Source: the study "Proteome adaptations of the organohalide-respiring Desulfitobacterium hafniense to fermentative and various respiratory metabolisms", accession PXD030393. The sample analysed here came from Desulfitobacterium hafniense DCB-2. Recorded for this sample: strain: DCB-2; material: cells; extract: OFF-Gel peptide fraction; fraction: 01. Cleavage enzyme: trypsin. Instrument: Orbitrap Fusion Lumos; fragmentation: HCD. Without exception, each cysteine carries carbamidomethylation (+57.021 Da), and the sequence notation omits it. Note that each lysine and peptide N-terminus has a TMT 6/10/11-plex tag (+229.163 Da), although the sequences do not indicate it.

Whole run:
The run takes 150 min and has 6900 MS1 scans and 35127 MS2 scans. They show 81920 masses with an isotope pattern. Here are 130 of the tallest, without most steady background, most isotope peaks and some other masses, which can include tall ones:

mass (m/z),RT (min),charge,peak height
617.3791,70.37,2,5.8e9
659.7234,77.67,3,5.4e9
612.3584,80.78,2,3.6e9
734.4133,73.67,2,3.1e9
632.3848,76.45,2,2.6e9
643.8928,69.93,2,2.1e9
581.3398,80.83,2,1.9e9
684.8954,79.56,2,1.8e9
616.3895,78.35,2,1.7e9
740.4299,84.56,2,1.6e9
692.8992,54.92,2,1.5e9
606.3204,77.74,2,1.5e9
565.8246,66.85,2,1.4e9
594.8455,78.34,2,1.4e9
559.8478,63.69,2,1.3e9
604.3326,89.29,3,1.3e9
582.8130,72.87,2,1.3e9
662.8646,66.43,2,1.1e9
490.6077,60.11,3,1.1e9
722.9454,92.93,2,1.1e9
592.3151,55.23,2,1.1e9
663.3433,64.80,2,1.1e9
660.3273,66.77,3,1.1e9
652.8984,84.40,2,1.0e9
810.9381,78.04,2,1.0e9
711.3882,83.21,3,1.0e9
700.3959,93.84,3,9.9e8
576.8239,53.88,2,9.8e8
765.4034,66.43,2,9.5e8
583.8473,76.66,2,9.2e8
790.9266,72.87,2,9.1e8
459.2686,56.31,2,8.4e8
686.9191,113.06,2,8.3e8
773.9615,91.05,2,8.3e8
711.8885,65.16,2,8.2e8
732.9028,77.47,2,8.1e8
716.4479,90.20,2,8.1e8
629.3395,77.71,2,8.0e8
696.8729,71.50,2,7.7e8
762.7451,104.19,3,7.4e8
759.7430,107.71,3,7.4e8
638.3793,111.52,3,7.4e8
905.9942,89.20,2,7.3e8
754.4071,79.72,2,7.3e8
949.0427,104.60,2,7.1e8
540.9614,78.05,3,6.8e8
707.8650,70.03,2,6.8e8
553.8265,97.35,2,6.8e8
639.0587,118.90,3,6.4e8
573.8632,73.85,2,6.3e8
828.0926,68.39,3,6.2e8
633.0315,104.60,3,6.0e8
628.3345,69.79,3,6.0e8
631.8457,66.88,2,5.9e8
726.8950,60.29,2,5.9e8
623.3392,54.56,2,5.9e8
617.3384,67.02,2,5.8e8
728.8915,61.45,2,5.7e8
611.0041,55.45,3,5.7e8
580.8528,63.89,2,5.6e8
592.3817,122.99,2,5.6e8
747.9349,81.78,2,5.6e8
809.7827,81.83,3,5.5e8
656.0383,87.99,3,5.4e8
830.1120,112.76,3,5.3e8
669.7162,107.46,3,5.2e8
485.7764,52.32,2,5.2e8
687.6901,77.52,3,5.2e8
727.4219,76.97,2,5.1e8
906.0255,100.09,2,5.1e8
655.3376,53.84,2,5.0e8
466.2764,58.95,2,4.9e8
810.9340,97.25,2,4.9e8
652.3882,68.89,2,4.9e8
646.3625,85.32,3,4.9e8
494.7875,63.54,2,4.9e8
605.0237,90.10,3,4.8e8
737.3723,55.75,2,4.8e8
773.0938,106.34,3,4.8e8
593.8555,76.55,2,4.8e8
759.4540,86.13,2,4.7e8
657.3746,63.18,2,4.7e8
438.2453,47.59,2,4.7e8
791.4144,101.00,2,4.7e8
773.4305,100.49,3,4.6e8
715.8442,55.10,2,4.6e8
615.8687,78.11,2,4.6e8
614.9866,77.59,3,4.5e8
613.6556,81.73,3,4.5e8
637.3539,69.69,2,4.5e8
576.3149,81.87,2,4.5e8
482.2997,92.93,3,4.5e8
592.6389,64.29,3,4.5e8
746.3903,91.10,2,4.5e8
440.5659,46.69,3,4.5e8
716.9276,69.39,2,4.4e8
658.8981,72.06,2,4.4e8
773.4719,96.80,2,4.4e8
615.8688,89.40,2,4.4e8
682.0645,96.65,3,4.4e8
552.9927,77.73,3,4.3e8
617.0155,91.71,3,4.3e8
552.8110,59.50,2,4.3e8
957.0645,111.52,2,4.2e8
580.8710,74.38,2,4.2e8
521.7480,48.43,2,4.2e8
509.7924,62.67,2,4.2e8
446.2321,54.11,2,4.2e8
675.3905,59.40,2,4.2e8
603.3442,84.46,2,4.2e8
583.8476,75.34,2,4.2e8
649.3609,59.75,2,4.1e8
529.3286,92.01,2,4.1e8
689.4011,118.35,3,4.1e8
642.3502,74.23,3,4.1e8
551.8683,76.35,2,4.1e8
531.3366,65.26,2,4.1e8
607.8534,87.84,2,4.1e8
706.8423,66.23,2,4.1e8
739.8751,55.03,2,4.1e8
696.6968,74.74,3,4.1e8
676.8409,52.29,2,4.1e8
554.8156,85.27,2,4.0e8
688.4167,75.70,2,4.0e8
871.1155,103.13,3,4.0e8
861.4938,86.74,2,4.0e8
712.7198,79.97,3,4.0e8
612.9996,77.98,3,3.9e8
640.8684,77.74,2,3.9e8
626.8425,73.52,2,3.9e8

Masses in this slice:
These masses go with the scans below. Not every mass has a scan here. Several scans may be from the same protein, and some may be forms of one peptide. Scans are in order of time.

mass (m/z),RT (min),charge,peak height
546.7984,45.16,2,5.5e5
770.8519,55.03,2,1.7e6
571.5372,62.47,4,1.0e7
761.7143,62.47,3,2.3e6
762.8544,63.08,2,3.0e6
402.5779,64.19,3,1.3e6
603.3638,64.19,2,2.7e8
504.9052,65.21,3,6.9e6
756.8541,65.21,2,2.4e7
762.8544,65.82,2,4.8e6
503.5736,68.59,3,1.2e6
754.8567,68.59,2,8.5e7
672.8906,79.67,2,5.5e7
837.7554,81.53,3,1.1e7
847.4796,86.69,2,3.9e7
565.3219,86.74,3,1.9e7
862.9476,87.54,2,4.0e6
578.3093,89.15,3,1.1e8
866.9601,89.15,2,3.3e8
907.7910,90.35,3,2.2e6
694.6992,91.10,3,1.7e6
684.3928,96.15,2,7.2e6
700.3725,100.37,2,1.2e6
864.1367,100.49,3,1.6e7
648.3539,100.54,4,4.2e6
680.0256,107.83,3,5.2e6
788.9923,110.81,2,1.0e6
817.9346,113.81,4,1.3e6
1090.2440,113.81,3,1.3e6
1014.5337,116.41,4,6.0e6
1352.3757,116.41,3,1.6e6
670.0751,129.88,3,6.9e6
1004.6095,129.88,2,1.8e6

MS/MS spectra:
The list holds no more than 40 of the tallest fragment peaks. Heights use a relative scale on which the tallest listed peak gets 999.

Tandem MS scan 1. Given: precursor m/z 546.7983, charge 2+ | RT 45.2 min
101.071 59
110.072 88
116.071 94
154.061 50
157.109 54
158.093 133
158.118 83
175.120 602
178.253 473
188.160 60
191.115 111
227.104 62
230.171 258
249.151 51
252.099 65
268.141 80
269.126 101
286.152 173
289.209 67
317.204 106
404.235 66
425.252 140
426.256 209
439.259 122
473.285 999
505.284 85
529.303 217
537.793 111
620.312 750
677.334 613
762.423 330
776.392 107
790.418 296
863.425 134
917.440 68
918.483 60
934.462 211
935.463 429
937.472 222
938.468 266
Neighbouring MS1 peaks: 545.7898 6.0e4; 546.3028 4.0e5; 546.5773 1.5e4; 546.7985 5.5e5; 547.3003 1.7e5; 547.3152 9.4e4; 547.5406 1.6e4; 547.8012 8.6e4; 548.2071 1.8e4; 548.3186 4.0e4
Identified fragments: 101.071 -> immonium Q; 157.109 -> y1-H2O; 158.093 -> y1-NH3; 175.120 -> y1; 230.171 -> cleaved tag; 286.152 -> y2-NH3; 289.209 -> a1; 317.204 -> b1; 404.235 -> b2; 473.285 -> y4; 505.284 -> b3; 537.793 -> precursor-H2O^2; 620.312 -> b4; 677.334 -> b5; 762.423 -> a6; 776.392 -> y7; 790.418 -> b6; 918.483 -> b7
Hits: {"SSTDGLQR": "99%"}
From: ATP synthase subunit beta (atpD, B8FZ34)

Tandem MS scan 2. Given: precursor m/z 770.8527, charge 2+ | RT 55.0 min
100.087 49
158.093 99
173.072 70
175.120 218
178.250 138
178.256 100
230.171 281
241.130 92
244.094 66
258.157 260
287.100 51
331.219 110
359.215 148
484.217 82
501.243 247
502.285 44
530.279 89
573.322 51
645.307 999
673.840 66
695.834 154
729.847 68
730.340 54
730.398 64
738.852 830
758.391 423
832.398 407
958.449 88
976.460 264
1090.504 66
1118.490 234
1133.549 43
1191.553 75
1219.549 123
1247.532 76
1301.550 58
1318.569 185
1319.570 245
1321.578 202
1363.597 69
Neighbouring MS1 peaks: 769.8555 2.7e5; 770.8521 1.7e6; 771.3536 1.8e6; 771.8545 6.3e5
Identified fragments: 158.093 -> y1-NH3; 175.120 -> y1; 230.171 -> cleaved tag; 258.157 -> y2-CH4SO; 287.100 -> int. GND; 331.219 -> a1; 359.215 -> b1; 501.243 -> y4-CH4SO; 502.285 -> a3; 530.279 -> b3; 645.307 -> b4; 730.398 -> a5; 738.852 -> precursor-CH4SO^2; 758.391 -> b5; 832.398 -> y6-CH4SO; 958.449 -> b6-H2O; 976.460 -> b6; 1090.504 -> b7; 1118.490 -> y9-CH4SO; 1191.553 -> a8; 1219.549 -> b8
Hits: {"EGNDLW(diox)NEM(ox)R": "90%"}
From: ATP synthase subunit beta (atpD, B8FZ34)

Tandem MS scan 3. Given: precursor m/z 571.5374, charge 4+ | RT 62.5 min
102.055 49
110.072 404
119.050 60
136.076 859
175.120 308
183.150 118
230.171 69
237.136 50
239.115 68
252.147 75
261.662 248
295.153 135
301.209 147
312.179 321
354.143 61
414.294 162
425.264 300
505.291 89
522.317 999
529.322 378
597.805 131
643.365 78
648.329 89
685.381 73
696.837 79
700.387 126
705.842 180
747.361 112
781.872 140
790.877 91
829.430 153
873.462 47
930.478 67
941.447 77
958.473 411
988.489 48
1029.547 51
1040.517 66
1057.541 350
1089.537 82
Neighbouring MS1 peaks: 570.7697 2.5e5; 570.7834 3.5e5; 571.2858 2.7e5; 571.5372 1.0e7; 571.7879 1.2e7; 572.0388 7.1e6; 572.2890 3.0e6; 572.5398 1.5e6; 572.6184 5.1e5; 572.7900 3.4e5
Identified fragments: 102.055 -> immonium E; 110.072 -> immonium H; 136.076 -> immonium Y; 175.120 -> y1; 230.171 -> cleaved tag; 237.136 -> int. VH; 239.115 -> int. HT; 261.662 -> y4^2; 295.153 -> y2-NH3; 301.209 -> b1; 312.179 -> y2; 354.143 -> int. HTD; 414.294 -> b2; 425.264 -> y3; 505.291 -> y4-NH3; 522.317 -> y4; 529.322 -> b3; 597.805 -> b9^2; 643.365 -> b4; 648.329 -> b10^2; 685.381 -> y5; 696.837 -> b11-H2O^2; 700.387 -> b5; 705.842 -> b11^2; 747.361 -> b12-H2O^2; 790.877 -> b13-H2O^2; 829.430 -> b6; 873.462 -> y7; 930.478 -> a7; 941.447 -> b7-NH3; 958.473 -> b7; 988.489 -> y8; 1029.547 -> a8; 1040.517 -> b8-NH3; 1057.541 -> b8; 1089.537 -> y9
Hits: {"AIDNGEEVHTDTSYPIHR": "99%"}
From: ATP synthase subunit beta (atpD, B8FZ34)

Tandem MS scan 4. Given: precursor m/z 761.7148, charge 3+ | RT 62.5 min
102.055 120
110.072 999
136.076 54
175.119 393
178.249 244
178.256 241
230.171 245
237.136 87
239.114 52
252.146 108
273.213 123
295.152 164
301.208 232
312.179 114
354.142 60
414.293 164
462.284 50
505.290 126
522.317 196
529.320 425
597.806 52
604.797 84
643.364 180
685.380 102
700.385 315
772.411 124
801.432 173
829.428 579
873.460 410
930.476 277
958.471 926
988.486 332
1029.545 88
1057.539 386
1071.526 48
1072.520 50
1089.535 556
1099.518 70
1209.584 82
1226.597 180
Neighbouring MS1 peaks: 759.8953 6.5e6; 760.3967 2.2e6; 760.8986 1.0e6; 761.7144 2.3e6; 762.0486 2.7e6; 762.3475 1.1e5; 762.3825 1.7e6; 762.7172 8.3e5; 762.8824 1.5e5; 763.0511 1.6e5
Same neutral mass as scan 3, in a different charge state and at about the same time. The peaks in common include that scan's b9^2, y1, y2, y4, y5, y7, y8 and y9.
Identified fragments: 102.055 -> immonium E; 110.072 -> immonium H; 136.076 -> immonium Y; 175.119 -> y1; 230.171 -> cleaved tag; 237.136 -> int. VH; 239.114 -> int. HT; 273.213 -> a1; 295.152 -> y2-NH3; 301.208 -> b1; 312.179 -> y2; 354.142 -> int. HTD; 414.293 -> b2; 505.290 -> y4-NH3; 522.317 -> y4; 529.320 -> b3; 597.806 -> b9^2; 604.797 -> y10-H2O^2; 643.364 -> b4; 685.380 -> y5; 700.385 -> b5; 772.411 -> y6; 801.432 -> a6; 829.428 -> b6; 873.460 -> y7; 930.476 -> a7; 958.471 -> b7; 988.486 -> y8; 1029.545 -> a8; 1057.539 -> b8; 1071.526 -> y9-H2O; 1072.520 -> y9-H2O iso1; 1089.535 -> y9; 1226.597 -> y10
Hits: {"AIDNGEEVHTDTSYPIHR": "99%"}
From: ATP synthase subunit beta (atpD, B8FZ34)

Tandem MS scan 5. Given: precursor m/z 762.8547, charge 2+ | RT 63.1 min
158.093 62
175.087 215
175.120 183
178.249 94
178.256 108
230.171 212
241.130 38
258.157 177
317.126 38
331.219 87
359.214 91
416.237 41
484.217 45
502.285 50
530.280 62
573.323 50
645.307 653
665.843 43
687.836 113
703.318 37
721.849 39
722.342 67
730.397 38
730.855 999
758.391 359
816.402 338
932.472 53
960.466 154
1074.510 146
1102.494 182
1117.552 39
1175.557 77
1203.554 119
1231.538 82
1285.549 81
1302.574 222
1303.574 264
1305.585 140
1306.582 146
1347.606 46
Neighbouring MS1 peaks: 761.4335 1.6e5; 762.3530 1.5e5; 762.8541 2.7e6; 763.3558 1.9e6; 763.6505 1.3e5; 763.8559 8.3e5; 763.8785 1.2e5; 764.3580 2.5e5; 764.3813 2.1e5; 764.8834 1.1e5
Relative to scan 2, this peptide measures about 16.00 Da lighter. The peaks in common include that scan's b1, b3, b4, b5 and y1. Shifted by that mass: that scan's b6 to 960.466, b7 to 1074.510, b8 to 1203.554.
Identified fragments: 158.093 -> y1-NH3; 175.120 -> y1; 230.171 -> cleaved tag; 258.157 -> y2-CH4SO; 331.219 -> a1; 359.214 -> b1; 416.237 -> b2; 502.285 -> a3; 530.280 -> b3; 645.307 -> b4; 703.318 -> y5-CH4SO; 730.397 -> a5; 730.855 -> precursor-CH4SO^2; 758.391 -> b5; 816.402 -> y6-CH4SO; 932.472 -> a6; 960.466 -> b6; 1074.510 -> b7; 1102.494 -> y9-CH4SO; 1175.557 -> a8; 1203.554 -> b8
Hits: {"EGNDLW(ox)NEM(ox)R": "90%"}
From: ATP synthase subunit beta (atpD, B8FZ34)

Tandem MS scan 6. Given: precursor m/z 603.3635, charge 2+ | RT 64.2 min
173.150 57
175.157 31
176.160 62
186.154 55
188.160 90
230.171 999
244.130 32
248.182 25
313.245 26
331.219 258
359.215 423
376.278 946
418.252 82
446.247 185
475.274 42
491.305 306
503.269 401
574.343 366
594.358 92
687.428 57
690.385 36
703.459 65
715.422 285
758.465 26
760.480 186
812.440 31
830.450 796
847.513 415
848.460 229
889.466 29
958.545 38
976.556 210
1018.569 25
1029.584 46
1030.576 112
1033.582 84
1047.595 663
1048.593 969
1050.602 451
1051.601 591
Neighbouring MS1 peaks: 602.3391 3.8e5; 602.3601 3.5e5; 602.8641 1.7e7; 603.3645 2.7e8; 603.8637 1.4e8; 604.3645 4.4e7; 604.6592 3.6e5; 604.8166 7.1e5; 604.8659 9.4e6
Identified fragments: 230.171 -> cleaved tag; 244.130 -> int. SGV; 331.219 -> a1; 359.215 -> b1; 376.278 -> y1; 418.252 -> a2; 446.247 -> b2; 475.274 -> a3; 491.305 -> y2; 503.269 -> b3; 594.358 -> precursor-H2O^2; 687.428 -> a5; 703.459 -> y4; 715.422 -> b5; 760.480 -> y5; 812.440 -> b6-H2O; 830.450 -> b6; 847.513 -> y6
Hits: {"ESGVIDK": "98%"}
From: ATP synthase subunit beta (atpD, B8FZ34)

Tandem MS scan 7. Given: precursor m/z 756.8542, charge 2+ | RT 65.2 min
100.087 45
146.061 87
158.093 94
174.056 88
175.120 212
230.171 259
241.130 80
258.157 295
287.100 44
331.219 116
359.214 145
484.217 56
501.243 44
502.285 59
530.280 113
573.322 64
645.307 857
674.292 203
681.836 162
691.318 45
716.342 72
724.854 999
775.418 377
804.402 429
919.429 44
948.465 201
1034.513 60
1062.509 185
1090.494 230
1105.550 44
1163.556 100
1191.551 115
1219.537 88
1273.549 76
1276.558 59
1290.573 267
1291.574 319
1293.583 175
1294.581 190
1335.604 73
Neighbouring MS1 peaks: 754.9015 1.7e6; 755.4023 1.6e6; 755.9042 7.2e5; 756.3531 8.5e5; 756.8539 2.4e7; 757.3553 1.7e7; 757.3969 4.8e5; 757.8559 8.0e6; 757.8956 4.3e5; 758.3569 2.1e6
Relative to scan 5, this peptide measures about 12.00 Da lighter. The peaks in common include that scan's b1, b3, b4 and y1. Shifted by that mass: scan 5's b6 to 948.465, b7 to 1062.509, b8 to 1191.551.
Identified fragments: 158.093 -> y1-NH3; 175.120 -> y1; 230.171 -> cleaved tag; 258.157 -> y2-CH4SO; 287.100 -> int. GND; 331.219 -> a1; 359.214 -> b1; 501.243 -> y4-CH4SO; 502.285 -> a3; 530.280 -> b3; 645.307 -> b4; 691.318 -> y5-CH4SO; 724.854 -> precursor-CH4SO^2; 804.402 -> y6-CH4SO; 919.429 -> y7-CH4SO; 948.465 -> b6; 1034.513 -> a7; 1062.509 -> b7; 1090.494 -> y9-CH4SO; 1163.556 -> a8; 1191.551 -> b8
Hits: {"EGNDLW(kyn)NEM(ox)R": "85%", "none of these": "15%"}
From: ATP synthase subunit beta (atpD, B8FZ34)

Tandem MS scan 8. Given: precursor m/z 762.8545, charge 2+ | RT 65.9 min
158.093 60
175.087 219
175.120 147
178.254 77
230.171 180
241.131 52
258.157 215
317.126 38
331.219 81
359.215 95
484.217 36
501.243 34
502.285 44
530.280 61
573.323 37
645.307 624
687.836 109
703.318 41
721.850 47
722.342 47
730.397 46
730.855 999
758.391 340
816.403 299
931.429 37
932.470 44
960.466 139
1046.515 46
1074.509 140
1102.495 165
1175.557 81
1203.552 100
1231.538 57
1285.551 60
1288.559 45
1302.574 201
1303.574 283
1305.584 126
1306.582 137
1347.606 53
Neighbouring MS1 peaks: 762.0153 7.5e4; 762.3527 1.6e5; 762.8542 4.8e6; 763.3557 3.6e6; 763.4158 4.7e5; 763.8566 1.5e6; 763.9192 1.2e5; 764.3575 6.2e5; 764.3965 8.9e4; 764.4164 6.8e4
Same precursor as scan 5, but 3 min later. Shared peaks include scan 5's b1, b3, b4, b5, b6, b7, b8 and y1.
Identified fragments: 158.093 -> y1-NH3; 175.120 -> y1; 230.171 -> cleaved tag; 258.157 -> y2-CH4SO; 331.219 -> a1; 359.215 -> b1; 501.243 -> y4-CH4SO; 502.285 -> a3; 530.280 -> b3; 645.307 -> b4; 703.318 -> y5-CH4SO; 730.397 -> a5; 730.855 -> precursor-CH4SO^2; 758.391 -> b5; 816.403 -> y6-CH4SO; 931.429 -> y7-CH4SO; 932.470 -> a6; 960.466 -> b6; 1046.515 -> a7; 1074.509 -> b7; 1102.495 -> y9-CH4SO; 1175.557 -> a8; 1203.552 -> b8
Hits: {"EGNDLW(ox)NEM(ox)R": "90%"}
From: ATP synthase subunit beta (atpD, B8FZ34)

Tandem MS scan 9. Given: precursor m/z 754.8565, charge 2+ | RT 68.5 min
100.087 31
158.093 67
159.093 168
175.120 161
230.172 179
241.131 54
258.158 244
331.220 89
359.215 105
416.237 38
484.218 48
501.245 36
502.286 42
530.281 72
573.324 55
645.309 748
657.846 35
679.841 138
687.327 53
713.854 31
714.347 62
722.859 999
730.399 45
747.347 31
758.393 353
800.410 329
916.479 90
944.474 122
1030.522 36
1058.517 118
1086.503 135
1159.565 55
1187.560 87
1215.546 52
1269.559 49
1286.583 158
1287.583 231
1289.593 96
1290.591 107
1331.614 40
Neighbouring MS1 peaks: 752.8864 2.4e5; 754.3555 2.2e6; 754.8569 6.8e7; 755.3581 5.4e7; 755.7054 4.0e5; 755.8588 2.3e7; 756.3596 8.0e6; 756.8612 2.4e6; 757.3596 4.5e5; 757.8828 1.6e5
Relative to scan 8, this peptide measures about 16.00 Da lighter. Recurring here: that scan's b1, b3, b4, b5 and y1. Moved by the same mass: that scan's b6 to 944.474, b7 to 1058.517, b8 to 1187.560.
Identified fragments: 158.093 -> y1-NH3; 159.093 -> immonium W; 175.120 -> y1; 230.172 -> cleaved tag; 258.158 -> y2-CH4SO; 331.220 -> a1; 359.215 -> b1; 416.237 -> b2; 501.245 -> y4-CH4SO; 502.286 -> a3; 530.281 -> b3; 645.309 -> b4; 687.327 -> y5-CH4SO; 722.859 -> precursor-CH4SO^2; 730.399 -> a5; 758.393 -> b5; 800.410 -> y6-CH4SO; 916.479 -> a6; 944.474 -> b6; 1030.522 -> a7; 1058.517 -> b7; 1086.503 -> y9-CH4SO; 1159.565 -> a8; 1187.560 -> b8
Hits: {"EGNDLWNEM(ox)R": "99%"}
From: ATP synthase subunit beta (atpD, B8FZ34)

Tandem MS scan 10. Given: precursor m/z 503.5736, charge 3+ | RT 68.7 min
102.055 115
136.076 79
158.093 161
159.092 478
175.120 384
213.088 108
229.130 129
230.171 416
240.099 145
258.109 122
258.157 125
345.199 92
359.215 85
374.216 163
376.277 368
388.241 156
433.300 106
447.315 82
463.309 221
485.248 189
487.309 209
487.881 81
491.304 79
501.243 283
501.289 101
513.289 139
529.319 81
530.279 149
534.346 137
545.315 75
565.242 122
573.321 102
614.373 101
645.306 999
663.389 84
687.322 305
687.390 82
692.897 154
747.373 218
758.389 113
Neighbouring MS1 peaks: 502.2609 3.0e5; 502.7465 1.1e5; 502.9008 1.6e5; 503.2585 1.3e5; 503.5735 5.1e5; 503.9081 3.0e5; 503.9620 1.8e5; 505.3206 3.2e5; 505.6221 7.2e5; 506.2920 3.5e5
Same neutral mass as scan 9, in a different charge state and at about the same time. Shared peaks include that scan's b1, b3, b4, b5 and y1.
Identified fragments: 102.055 -> immonium E; 158.093 -> y1-NH3; 159.092 -> immonium W; 175.120 -> y1; 230.171 -> cleaved tag; 258.157 -> y2-CH4SO; 359.215 -> b1; 388.241 -> a2; 501.243 -> y4-CH4SO; 530.279 -> b3; 565.242 -> y4; 645.306 -> b4; 687.322 -> y5-CH4SO; 758.389 -> b5
Hits: {"EGNDLWNEM(ox)R": "99%"}
From: ATP synthase subunit beta (atpD, B8FZ34)

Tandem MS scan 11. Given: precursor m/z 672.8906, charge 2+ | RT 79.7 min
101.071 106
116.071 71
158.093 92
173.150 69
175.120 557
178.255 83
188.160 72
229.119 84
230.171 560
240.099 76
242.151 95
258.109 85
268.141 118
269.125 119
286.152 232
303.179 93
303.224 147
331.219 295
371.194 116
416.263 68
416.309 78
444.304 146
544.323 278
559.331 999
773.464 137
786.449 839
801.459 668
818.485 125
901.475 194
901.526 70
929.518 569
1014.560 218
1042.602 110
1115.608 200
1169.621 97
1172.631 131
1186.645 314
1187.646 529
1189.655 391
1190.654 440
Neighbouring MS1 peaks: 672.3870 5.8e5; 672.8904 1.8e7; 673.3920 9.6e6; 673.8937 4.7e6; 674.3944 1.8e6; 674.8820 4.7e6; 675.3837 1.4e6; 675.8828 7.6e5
Identified fragments: 101.071 -> immonium Q; 158.093 -> y1-NH3; 175.120 -> y1; 229.119 -> int. ID; 230.171 -> cleaved tag; 240.099 -> int. EQ-H2O; 242.151 -> int. QI; 258.109 -> int. EQ; 286.152 -> y2-NH3; 303.179 -> y2; 303.224 -> a1; 331.219 -> b1; 371.194 -> int. LEQ; 416.263 -> y3; 416.309 -> a2; 444.304 -> b2; 544.323 -> y4; 559.331 -> b3; 773.464 -> a5; 786.449 -> y6; 801.459 -> b5; 901.475 -> y7; 901.526 -> a6; 929.518 -> b6; 1014.560 -> y8; 1042.602 -> b7
Hits: {"TIDLEQIQR": "99%"}
From: Cobyrinate a,c-diamide synthase (cbiA, B8G244)

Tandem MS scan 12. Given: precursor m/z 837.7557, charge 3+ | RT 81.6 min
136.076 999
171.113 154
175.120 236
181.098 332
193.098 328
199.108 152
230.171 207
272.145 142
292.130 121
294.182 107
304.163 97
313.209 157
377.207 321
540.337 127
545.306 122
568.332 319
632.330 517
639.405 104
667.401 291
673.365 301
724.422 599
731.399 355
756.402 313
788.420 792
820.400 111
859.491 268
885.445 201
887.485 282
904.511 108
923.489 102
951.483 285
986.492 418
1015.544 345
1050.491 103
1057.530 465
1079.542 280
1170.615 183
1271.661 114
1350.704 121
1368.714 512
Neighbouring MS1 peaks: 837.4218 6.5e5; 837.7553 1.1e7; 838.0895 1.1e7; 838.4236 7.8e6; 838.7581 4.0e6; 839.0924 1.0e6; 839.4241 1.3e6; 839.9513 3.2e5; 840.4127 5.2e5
Identified fragments: 136.076 -> immonium Y; 171.113 -> int. AV; 175.120 -> y1; 181.098 -> int. PT-H2O; 199.108 -> int. PT; 230.171 -> cleaved tag; 292.130 -> int. YQ; 304.163 -> y2; 377.207 -> b1; 545.306 -> y4; 568.332 -> b4-CH4SO; 632.330 -> b4; 667.401 -> b5-CH4SO; 673.365 -> y6; 724.422 -> b6-CH4SO; 731.399 -> b5; 756.402 -> y7-CH4SO; 788.420 -> b6; 820.400 -> y7; 885.445 -> y8-CH4SO; 887.485 -> b7-CH4SO; 923.489 -> a7; 951.483 -> b7; 986.492 -> y9-CH4SO; 1015.544 -> b8-CH4SO; 1050.491 -> y9; 1057.530 -> y10-CH4SO; 1079.542 -> b8; 1170.615 -> y11-CH4SO; 1271.661 -> y12-CH4SO; 1368.714 -> y13-CH4SO
Hits: {"M(ox)PSAVGYQPTLATEM(ox)GALQER": "99%"}
From: ATP synthase subunit beta (atpD, B8FZ34)

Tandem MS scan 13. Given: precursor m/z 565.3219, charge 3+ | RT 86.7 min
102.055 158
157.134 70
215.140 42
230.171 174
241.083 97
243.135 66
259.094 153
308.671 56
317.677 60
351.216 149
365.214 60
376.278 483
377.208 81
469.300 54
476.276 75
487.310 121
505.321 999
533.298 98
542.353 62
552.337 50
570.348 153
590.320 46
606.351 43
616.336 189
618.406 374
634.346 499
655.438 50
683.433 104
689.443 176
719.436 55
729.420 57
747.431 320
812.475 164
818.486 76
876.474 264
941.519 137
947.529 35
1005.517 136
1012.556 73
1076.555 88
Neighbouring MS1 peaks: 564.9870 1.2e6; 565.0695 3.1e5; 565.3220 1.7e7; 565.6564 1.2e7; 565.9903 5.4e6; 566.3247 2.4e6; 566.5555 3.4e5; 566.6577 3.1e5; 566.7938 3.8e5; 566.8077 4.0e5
Identified fragments: 102.055 -> immonium E; 215.140 -> int. TI; 230.171 -> cleaved tag; 241.083 -> int. EE-H2O; 243.135 -> int. IE; 259.094 -> int. EE; 376.278 -> y1; 377.208 -> b1; 469.300 -> b3-CH4SO; 476.276 -> b2; 487.310 -> y2-H2O; 505.321 -> y2; 533.298 -> b3; 570.348 -> b4-CH4SO; 606.351 -> a4; 616.336 -> b4-H2O; 618.406 -> y3; 634.346 -> b4; 683.433 -> b5-CH4SO; 689.443 -> y4; 719.436 -> a5; 729.420 -> b5-H2O; 747.431 -> b5; 812.475 -> b6-CH4SO; 818.486 -> y5; 876.474 -> b6; 941.519 -> b7-CH4SO; 947.529 -> y6; 1005.517 -> b7; 1012.556 -> b8-CH4SO; 1076.555 -> b8
Hits: {"M(ox)VGTIEEAIEK": "99%"}
From: ATP synthase subunit beta (atpD, B8FZ34)

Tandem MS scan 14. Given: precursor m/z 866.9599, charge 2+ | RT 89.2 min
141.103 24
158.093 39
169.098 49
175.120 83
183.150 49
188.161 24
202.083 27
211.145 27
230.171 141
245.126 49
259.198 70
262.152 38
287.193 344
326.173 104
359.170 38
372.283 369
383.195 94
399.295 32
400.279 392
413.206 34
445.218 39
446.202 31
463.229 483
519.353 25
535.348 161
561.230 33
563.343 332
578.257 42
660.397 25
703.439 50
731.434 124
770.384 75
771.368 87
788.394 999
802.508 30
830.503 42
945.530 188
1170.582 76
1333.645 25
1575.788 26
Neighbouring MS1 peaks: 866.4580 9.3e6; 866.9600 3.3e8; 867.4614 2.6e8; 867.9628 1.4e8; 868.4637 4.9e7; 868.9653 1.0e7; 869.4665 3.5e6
Identified fragments: 141.103 -> int. PA-CO; 158.093 -> y1-NH3; 169.098 -> int. PA; 175.120 -> y1; 183.150 -> int. PL-CO; 202.083 -> int. SN; 211.145 -> int. PL; 230.171 -> cleaved tag; 245.126 -> y2-NH3; 259.198 -> a1; 262.152 -> y2; 287.193 -> b1; 326.173 -> int. DPL; 359.170 -> y3-NH3; 372.283 -> a2; 383.195 -> int. PAVD; 400.279 -> b2; 413.206 -> int. PLDS; 445.218 -> y4-H2O; 446.202 -> y4-NH3; 463.229 -> y4; 535.348 -> a3; 561.230 -> y5-NH3; 563.343 -> b3; 578.257 -> y5; 660.397 -> b4; 703.439 -> a5; 731.434 -> b5; 770.384 -> y7-H2O; 771.368 -> y7-NH3; 788.394 -> y7; 802.508 -> a6; 830.503 -> b6; 945.530 -> b7; 1170.582 -> y11; 1333.645 -> y12
Hits: {"GIYPAVDPLDSNSR": "99%"}
From: ATP synthase subunit beta (atpD, B8FZ34)

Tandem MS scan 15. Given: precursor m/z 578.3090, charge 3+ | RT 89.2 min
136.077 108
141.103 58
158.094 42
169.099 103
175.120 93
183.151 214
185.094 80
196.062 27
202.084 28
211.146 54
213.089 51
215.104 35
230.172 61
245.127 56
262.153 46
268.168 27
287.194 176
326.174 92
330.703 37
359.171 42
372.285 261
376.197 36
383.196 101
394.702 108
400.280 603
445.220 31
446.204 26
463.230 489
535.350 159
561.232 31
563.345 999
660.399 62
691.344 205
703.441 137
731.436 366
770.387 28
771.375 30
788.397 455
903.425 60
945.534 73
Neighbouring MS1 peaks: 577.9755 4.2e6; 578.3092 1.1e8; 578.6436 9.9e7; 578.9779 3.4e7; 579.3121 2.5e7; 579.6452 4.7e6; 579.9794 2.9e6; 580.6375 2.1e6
The same neutral mass as scan 14, at another charge and at about the same time. Recurring here: scan 14's b3, b4, b5, b7, y1, y2, y4 and y7.
Identified fragments: 136.077 -> immonium Y; 141.103 -> int. PA-CO; 158.094 -> y1-NH3; 169.099 -> int. PA; 175.120 -> y1; 183.151 -> int. PL-CO; 185.094 -> int. DP-CO; 202.084 -> int. SN; 211.146 -> int. PL; 213.089 -> int. DP; 215.104 -> int. VD; 230.172 -> cleaved tag; 245.127 -> y2-NH3; 262.153 -> y2; 268.168 -> int. PAV; 287.194 -> b1; 326.174 -> int. DPL; 359.171 -> y3-NH3; 372.285 -> a2; 376.197 -> y3; 383.196 -> int. PAVD; 394.702 -> y7^2; 400.280 -> b2; 445.220 -> y4-H2O; 446.204 -> y4-NH3; 463.230 -> y4; 535.350 -> a3; 561.232 -> y5-NH3; 563.345 -> b3; 660.399 -> b4; 691.344 -> y6; 703.441 -> a5; 731.436 -> b5; 770.387 -> y7-H2O; 771.375 -> y7-NH3; 788.397 -> y7; 903.425 -> y8; 945.534 -> b7
Hits: {"GIYPAVDPLDSNSR": "99%"}
From: ATP synthase subunit beta (atpD, B8FZ34)

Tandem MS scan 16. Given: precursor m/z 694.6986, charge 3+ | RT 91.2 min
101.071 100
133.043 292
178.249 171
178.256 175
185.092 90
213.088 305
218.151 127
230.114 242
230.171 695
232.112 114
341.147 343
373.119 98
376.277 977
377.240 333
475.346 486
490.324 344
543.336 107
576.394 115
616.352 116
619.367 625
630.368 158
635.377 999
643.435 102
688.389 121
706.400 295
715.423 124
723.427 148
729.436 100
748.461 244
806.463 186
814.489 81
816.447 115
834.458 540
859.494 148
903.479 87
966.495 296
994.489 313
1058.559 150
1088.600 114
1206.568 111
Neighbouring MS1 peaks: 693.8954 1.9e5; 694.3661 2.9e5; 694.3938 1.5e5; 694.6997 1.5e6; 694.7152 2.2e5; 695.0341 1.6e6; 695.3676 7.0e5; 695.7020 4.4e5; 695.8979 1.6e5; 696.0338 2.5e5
Identified fragments: 101.071 -> immonium Q; 133.043 -> immonium C(cam); 185.092 -> int. PD-CO; 213.088 -> int. PD; 230.171 -> cleaved tag; 341.147 -> int. PDQ; 373.119 -> int. CPD; 376.277 -> y1; 377.240 -> b1; 475.346 -> y2; 490.324 -> b2; 619.367 -> b3; 635.377 -> y3; 688.389 -> b4-H2O; 706.400 -> b4; 748.461 -> y4; 806.463 -> a5; 816.447 -> b5-H2O; 834.458 -> b5; 859.494 -> y5-NH3; 966.495 -> a6; 994.489 -> b6; 1088.600 -> y7; 1206.568 -> b8
Hits: {"FLESQCPDQICVK": "99%"}
From: Uncharacterized protein (Dhaf_1500, B8FP27)

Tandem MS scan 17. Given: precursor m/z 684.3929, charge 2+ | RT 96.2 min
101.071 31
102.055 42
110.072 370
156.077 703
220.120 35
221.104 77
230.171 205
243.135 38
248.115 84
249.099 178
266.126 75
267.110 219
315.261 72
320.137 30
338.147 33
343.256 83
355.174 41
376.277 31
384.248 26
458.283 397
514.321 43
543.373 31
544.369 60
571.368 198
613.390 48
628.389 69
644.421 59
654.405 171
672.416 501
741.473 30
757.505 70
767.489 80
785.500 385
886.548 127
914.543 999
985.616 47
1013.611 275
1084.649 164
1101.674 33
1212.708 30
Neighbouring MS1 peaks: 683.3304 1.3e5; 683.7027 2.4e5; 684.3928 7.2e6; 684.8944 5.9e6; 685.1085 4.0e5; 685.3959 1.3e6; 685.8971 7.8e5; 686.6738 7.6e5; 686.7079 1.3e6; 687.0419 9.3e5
Identified fragments: 101.071 -> immonium Q; 102.055 -> immonium E; 110.072 -> immonium H; 156.077 -> y1; 230.171 -> cleaved tag; 243.135 -> int. LE; 266.126 -> y2-H2O; 267.110 -> y2-NH3; 315.261 -> a1; 338.147 -> y3-NH3; 343.256 -> b1; 355.174 -> y3; 458.283 -> b2; 543.373 -> a3; 571.368 -> b3; 644.421 -> a4; 654.405 -> b4-H2O; 672.416 -> b4; 757.505 -> a5; 767.489 -> b5-H2O; 785.500 -> b5; 886.548 -> a6; 914.543 -> b6; 985.616 -> a7; 1013.611 -> b7; 1084.649 -> b8; 1212.708 -> b9
Hits: {"IDLTLEVAQH": "99%"}
From: ATP synthase subunit beta (atpD, B8FZ34)

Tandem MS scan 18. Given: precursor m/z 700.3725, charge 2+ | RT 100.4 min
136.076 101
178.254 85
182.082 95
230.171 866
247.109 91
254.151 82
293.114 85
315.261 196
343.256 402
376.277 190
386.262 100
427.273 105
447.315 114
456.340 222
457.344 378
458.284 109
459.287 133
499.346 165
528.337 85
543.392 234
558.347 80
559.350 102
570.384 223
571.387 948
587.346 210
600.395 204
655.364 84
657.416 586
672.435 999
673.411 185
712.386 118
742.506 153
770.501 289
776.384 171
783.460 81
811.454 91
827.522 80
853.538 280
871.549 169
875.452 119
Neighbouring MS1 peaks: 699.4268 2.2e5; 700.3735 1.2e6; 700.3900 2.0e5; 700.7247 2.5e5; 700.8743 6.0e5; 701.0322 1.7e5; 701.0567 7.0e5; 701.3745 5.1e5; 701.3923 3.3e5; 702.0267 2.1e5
Identified fragments: 136.076 -> immonium Y; 182.082 -> y1; 230.171 -> cleaved tag; 293.114 -> y2-H2O; 386.262 -> b2; 499.346 -> b3; 600.395 -> b4; 657.416 -> b5; 742.506 -> a6; 770.501 -> b6; 853.538 -> b7-H2O; 871.549 -> b7
Hits: {"VGLTGLTM(ox)AEY": "99%"}
From: ATP synthase subunit beta (atpD, B8FZ34)

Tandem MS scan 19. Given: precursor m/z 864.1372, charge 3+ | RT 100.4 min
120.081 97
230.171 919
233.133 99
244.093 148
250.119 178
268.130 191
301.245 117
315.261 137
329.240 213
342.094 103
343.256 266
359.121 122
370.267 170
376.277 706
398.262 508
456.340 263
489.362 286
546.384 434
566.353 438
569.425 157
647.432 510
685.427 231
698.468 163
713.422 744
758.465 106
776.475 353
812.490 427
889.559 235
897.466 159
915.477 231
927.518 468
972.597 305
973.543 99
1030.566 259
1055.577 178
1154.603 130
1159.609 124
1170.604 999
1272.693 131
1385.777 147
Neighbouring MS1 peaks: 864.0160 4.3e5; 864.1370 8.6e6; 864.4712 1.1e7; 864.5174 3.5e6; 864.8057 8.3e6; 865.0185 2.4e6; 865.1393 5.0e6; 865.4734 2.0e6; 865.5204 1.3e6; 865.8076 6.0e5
Identified fragments: 120.081 -> immonium F; 230.171 -> cleaved tag; 244.093 -> int. DQ; 359.121 -> int. DQD; 370.267 -> a2; 376.277 -> y1; 398.262 -> b2; 489.362 -> y2; 546.384 -> y3; 566.353 -> b4; 647.432 -> y4; 685.427 -> a5; 713.422 -> b5; 758.465 -> y5-H2O; 776.475 -> y5; 812.490 -> b6; 889.559 -> y6; 927.518 -> b7; 972.597 -> y7-CH4SO; 1055.577 -> b8; 1170.604 -> b9
Hits: {"PAPAFVDQDPSTVM(ox)LETGIK": "85%", "PAPAFVDQDP(ox)STVMLETGIK": "10%"}
From: ATP synthase subunit beta (atpD, B8FZ34)

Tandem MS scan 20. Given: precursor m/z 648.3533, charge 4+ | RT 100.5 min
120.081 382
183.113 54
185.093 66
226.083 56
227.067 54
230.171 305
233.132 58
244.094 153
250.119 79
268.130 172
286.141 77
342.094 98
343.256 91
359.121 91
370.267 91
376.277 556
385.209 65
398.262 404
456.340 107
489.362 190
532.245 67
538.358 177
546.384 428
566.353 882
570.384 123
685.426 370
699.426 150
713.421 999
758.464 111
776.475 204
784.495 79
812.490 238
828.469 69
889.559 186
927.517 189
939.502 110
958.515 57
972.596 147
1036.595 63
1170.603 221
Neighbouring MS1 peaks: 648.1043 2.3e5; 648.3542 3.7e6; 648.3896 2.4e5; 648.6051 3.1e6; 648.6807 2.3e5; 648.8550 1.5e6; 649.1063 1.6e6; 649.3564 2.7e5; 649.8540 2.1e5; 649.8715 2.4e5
The same neutral mass as scan 19, at another charge and at about the same time. Recurring here: that scan's b6, b7, b9, y1, y2, y3, y5 and y6.
Identified fragments: 120.081 -> immonium F; 185.093 -> int. PS; 230.171 -> cleaved tag; 244.094 -> int. DQ; 268.130 -> int. PST-H2O; 286.141 -> int. PST; 359.121 -> int. DQD; 370.267 -> a2; 376.277 -> y1; 385.209 -> int. PSTV; 398.262 -> b2; 489.362 -> y2; 532.245 -> int. PSTVM(ox); 538.358 -> a4; 546.384 -> y3; 566.353 -> b4; 685.426 -> a5; 713.421 -> b5; 758.464 -> y5-H2O; 776.475 -> y5; 784.495 -> a6; 812.490 -> b6; 889.559 -> y6; 927.517 -> b7; 939.502 -> y15^2; 972.596 -> y7-CH4SO; 1036.595 -> y7; 1170.603 -> b9
Hits: {"PAPAFVDQDPSTVM(ox)LETGIK": "95%"}
From: ATP synthase subunit beta (atpD, B8FZ34)

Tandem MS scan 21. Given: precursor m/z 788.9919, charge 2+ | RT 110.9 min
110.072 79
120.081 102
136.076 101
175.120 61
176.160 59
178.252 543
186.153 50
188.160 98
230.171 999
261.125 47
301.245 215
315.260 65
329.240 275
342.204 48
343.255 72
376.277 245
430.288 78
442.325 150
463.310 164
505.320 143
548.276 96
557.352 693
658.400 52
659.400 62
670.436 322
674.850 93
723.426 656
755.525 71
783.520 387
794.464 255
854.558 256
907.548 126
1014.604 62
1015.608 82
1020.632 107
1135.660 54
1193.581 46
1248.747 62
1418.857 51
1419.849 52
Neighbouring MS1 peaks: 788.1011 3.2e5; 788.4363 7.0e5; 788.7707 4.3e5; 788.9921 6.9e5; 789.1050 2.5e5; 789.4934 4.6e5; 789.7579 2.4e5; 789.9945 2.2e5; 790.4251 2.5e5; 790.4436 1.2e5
Identified fragments: 136.076 -> immonium Y; 230.171 -> cleaved tag; 261.125 -> int. PY; 301.245 -> a1; 329.240 -> b1; 342.204 -> int. IDL; 376.277 -> y1; 442.325 -> b2; 463.310 -> y2; 557.352 -> b3; 670.436 -> b4; 723.426 -> y4; 755.525 -> a5; 783.520 -> b5; 794.464 -> y5; 854.558 -> b6; 907.548 -> y6; 1020.632 -> y7; 1135.660 -> y8; 1248.747 -> y9
Hits: {"VIDLLAPYSK": "99%"}
From: ATP synthase subunit beta (atpD, B8FZ34)

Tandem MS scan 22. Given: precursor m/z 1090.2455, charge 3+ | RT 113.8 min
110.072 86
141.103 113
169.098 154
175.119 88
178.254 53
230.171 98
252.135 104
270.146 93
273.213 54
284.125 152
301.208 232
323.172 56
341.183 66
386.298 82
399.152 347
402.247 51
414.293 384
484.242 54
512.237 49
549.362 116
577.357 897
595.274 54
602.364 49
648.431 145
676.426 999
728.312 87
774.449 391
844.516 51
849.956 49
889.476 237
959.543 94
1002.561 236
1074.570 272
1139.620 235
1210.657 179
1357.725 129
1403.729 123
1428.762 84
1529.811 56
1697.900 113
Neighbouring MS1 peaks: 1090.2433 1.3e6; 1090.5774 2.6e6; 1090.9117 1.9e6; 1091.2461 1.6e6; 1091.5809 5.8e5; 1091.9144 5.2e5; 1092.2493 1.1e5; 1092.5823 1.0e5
Identified fragments: 110.072 -> immonium H; 141.103 -> int. PA-CO; 169.098 -> int. PA; 175.119 -> y1; 230.171 -> cleaved tag; 252.135 -> int. PAT-H2O; 270.146 -> int. PAT; 273.213 -> a1; 284.125 -> int. PAD; 301.208 -> b1; 341.183 -> int. APAT; 386.298 -> a2; 399.152 -> int. PADD; 402.247 -> y3; 414.293 -> b2; 512.237 -> int. PADDL; 549.362 -> a3; 577.357 -> b3; 602.364 -> y5; 648.431 -> a4; 676.426 -> b4; 774.449 -> y7; 844.516 -> b6; 889.476 -> y8; 959.543 -> b7; 1002.561 -> y9; 1074.570 -> b8; 1139.620 -> y10; 1210.657 -> y11; 1357.725 -> y12; 1403.729 -> b11; 1428.762 -> y13; 1529.811 -> y14; 1697.900 -> y16
Hits: {"AIYVPADDLTDPAPATAFAHLDATTVLNR": "99%"}
From: ATP synthase subunit beta (atpD, B8FZ34)

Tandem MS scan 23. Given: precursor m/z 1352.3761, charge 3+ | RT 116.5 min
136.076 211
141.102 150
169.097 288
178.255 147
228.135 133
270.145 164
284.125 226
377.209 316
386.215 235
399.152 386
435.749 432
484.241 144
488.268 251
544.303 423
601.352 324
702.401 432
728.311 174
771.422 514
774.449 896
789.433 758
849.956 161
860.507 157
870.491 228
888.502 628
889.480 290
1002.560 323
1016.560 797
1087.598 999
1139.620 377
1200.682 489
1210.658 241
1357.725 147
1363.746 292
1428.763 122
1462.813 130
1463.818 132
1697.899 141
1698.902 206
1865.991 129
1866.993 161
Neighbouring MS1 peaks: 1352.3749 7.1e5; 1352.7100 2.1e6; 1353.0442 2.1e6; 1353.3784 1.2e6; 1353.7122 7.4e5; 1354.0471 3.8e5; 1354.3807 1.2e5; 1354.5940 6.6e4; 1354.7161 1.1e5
Against scan 22, the neutral mass is about 786.39 Da heavier. Shared peaks include scan 22's y7, y8, y9, y10, y11, y12, y13 and y16. Shifted by that mass: that scan's b1 to 1087.598 (b9 here), b2 to 1200.682 (b10 here), b3 to 1363.746 (b11 here), b4 to 1462.813 (b12 here).
Identified fragments: 136.076 -> immonium Y; 141.102 -> int. PA-CO; 169.097 -> int. PA; 228.135 -> int. VQ; 270.145 -> int. PAT; 284.125 -> int. PAD; 399.152 -> int. PADD; 488.268 -> b3; 601.352 -> b4; 702.401 -> b5; 771.422 -> b6-H2O; 774.449 -> y7; 789.433 -> b6; 860.507 -> a7; 870.491 -> b7-H2O; 888.502 -> b7; 889.480 -> y8; 1002.560 -> y9; 1016.560 -> b8; 1087.598 -> b9; 1139.620 -> y10; 1200.682 -> b10; 1210.658 -> y11; 1357.725 -> y12; 1363.746 -> b11; 1428.763 -> y13; 1462.813 -> b12; 1463.818 -> b12 iso1; 1697.899 -> y16; 1698.902 -> y16 iso1; 1865.991 -> y18; 1866.993 -> y18 iso1
Hits: {"NGSITSVQAIYVPADDLTDPAPATAFAHLDATTVLNR": "99%"}
From: ATP synthase subunit beta (atpD, B8FZ34)

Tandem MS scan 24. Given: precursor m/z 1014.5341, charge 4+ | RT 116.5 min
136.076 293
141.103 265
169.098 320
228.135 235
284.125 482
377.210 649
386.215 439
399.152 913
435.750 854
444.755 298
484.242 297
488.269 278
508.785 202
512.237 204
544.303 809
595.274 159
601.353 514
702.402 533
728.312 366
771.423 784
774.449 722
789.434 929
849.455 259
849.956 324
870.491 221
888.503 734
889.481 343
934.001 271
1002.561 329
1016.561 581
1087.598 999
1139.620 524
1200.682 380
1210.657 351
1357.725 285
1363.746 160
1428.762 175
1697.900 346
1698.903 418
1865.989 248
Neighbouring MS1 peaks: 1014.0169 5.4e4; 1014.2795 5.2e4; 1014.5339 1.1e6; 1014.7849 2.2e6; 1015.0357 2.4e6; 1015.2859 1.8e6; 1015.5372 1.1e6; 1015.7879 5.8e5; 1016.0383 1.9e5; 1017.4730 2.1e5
The same neutral mass as scan 23, at another charge and at about the same time. Shared peaks include scan 23's y8, y9, y10, y11, y12, y13, y16 and y18.
Identified fragments: 136.076 -> immonium Y; 141.103 -> int. PA-CO; 169.098 -> int. PA; 228.135 -> int. VQ; 284.125 -> int. PAD; 399.152 -> int. PADD; 488.269 -> b3; 512.237 -> int. PADDL; 601.353 -> b4; 702.402 -> b5; 771.423 -> b6-H2O; 774.449 -> y7; 789.434 -> b6; 849.455 -> y16^2; 849.956 -> y16^2 iso1; 870.491 -> b7-H2O; 888.503 -> b7; 889.481 -> y8; 1002.561 -> y9; 1016.561 -> b8; 1087.598 -> b9; 1139.620 -> y10; 1200.682 -> b10; 1210.657 -> y11; 1357.725 -> y12; 1363.746 -> b11; 1428.762 -> y13; 1697.900 -> y16; 1698.903 -> y16 iso1; 1865.989 -> y18
Hits: {"NGSITSVQAIYVPADDLTDPAPATAFAHLDATTVLNR": "99%"}
From: ATP synthase subunit beta (atpD, B8FZ34)

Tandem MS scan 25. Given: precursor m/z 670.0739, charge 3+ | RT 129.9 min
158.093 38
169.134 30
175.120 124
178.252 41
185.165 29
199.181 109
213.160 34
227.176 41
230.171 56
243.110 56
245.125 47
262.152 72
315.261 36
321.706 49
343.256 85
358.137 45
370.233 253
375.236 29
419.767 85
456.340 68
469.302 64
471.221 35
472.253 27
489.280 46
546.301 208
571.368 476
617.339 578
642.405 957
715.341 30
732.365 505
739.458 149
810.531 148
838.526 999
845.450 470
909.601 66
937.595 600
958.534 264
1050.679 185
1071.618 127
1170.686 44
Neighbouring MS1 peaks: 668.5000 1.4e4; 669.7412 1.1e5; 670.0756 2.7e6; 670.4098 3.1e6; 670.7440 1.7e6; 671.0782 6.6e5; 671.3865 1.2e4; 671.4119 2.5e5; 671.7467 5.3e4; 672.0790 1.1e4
Identified fragments: 158.093 -> y1-NH3; 175.120 -> y1; 185.165 -> int. VL-CO; 199.181 -> int. LI-CO; 213.160 -> int. VL; 227.176 -> int. LI; 230.171 -> cleaved tag; 243.110 -> int. AGN; 245.125 -> y2-NH3; 262.152 -> y2; 315.261 -> a1; 343.256 -> b1; 358.137 -> int. DAGN; 375.236 -> y3; 456.340 -> b2; 472.253 -> y4-NH3; 489.280 -> y4; 546.301 -> y5; 571.368 -> b3; 617.339 -> y6; 642.405 -> b4; 715.341 -> y7-NH3; 732.365 -> y7; 739.458 -> b5; 810.531 -> a6; 838.526 -> b6; 845.450 -> y8; 909.601 -> a7; 937.595 -> b7; 958.534 -> y9; 1050.679 -> b8; 1071.618 -> y10; 1170.686 -> y11
Hits: {"LLDAPVVLILDAGNLSR": "99%"}
From: Cobyrinate a,c-diamide synthase (cbiA, B8G244)

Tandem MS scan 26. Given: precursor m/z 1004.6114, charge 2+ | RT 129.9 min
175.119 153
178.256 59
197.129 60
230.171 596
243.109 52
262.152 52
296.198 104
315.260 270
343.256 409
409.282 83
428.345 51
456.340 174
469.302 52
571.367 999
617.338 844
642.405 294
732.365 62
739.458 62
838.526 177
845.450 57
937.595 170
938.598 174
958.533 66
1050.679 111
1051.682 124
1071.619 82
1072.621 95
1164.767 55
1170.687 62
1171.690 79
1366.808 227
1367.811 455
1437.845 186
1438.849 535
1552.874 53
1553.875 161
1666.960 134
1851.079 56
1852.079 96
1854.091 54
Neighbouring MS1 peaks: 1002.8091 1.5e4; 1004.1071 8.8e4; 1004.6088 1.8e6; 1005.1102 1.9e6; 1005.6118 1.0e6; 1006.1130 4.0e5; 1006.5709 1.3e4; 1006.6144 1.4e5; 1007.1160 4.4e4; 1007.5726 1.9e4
The same neutral mass as scan 25, in a different charge state and at about the same time. Shared peaks include that scan's y1, y2, y6, y7, y8, y9, y10 and y11.
Identified fragments: 175.119 -> y1; 197.129 -> int. PV; 230.171 -> cleaved tag; 243.109 -> int. AGN; 262.152 -> y2; 296.198 -> int. PVV; 315.260 -> a1; 343.256 -> b1; 409.282 -> int. PVVL; 428.345 -> a2; 456.340 -> b2; 571.367 -> b3; 617.338 -> y6; 642.405 -> b4; 732.365 -> y7; 739.458 -> b5; 838.526 -> b6; 845.450 -> y8; 937.595 -> b7; 938.598 -> b7 iso1; 958.533 -> y9; 1050.679 -> b8; 1051.682 -> b8 iso1; 1071.619 -> y10; 1072.621 -> y10 iso1; 1170.687 -> y11; 1171.690 -> y11 iso1; 1366.808 -> y13; 1437.845 -> y14; 1552.874 -> y15
Hits: {"LLDAPVVLILDAGNLSR": "99%"}
From: Cobyrinate a,c-diamide synthase (cbiA, B8G244)

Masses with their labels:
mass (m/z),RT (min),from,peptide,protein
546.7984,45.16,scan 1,SSTDGLQR,atpD
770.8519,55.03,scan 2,EGNDLW(diox)NEM(ox)R,atpD
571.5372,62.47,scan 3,AIDNGEEVHTDTSYPIHR,atpD
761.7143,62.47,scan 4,AIDNGEEVHTDTSYPIHR,atpD
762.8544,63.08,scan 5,EGNDLW(ox)NEM(ox)R,atpD
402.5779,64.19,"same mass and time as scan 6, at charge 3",ESGVIDK,atpD
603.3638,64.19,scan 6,ESGVIDK,atpD
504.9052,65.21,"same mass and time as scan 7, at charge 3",EGNDLW(kyn)NEM(ox)R,atpD
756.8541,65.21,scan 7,EGNDLW(kyn)NEM(ox)R,atpD
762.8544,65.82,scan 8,EGNDLW(ox)NEM(ox)R,atpD
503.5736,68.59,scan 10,EGNDLWNEM(ox)R,atpD
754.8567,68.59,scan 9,EGNDLWNEM(ox)R,atpD
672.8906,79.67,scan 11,TIDLEQIQR,cbiA
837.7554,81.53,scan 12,M(ox)PSAVGYQPTLATEM(ox)GALQER,atpD
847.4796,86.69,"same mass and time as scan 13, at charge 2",M(ox)VGTIEEAIEK,atpD
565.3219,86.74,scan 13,M(ox)VGTIEEAIEK,atpD
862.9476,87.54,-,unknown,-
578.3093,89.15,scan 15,GIYPAVDPLDSNSR,atpD
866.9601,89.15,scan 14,GIYPAVDPLDSNSR,atpD
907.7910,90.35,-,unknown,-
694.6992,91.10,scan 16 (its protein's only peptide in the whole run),FLESQCPDQICVK,Uncharacterized protein (B8FP27) (rests on one peptide)
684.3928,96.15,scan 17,IDLTLEVAQH,atpD
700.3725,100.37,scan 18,VGLTGLTM(ox)AEY,atpD
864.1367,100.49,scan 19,PAPAFVDQDPSTVM(ox)LETGIK (site uncertain),atpD
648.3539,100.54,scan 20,PAPAFVDQDPSTVM(ox)LETGIK,atpD
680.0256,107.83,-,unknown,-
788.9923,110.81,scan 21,VIDLLAPYSK,atpD
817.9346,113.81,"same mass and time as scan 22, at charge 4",AIYVPADDLTDPAPATAFAHLDATTVLNR,atpD
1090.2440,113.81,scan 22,AIYVPADDLTDPAPATAFAHLDATTVLNR,atpD
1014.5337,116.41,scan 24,NGSITSVQAIYVPADDLTDPAPATAFAHLDATTVLNR,atpD
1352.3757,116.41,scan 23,NGSITSVQAIYVPADDLTDPAPATAFAHLDATTVLNR,atpD
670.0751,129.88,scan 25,LLDAPVVLILDAGNLSR,cbiA
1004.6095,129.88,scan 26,LLDAPVVLILDAGNLSR,cbiA

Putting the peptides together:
- Scans 1, 2, 3, 4, 5, 6, 7, 8, 9, 10, 12, 13, 14, 15, 17, 18, 19, 20, 21, 22, 23 and 24: 13 peptides of ATP synthase subunit beta (atpD, B8FZ34). These scans cover residues 39-48, 60-67, 97-144, 188-204, 222-232, 265-285, 291-327, 333-346 and 449-459 of its 465 residues.
- Scans 11, 25 and 26: 2 peptides of Cobyrinate a,c-diamide synthase (cbiA, B8G244). These scans cover residues 113-129 and 217-225 of its 488 residues.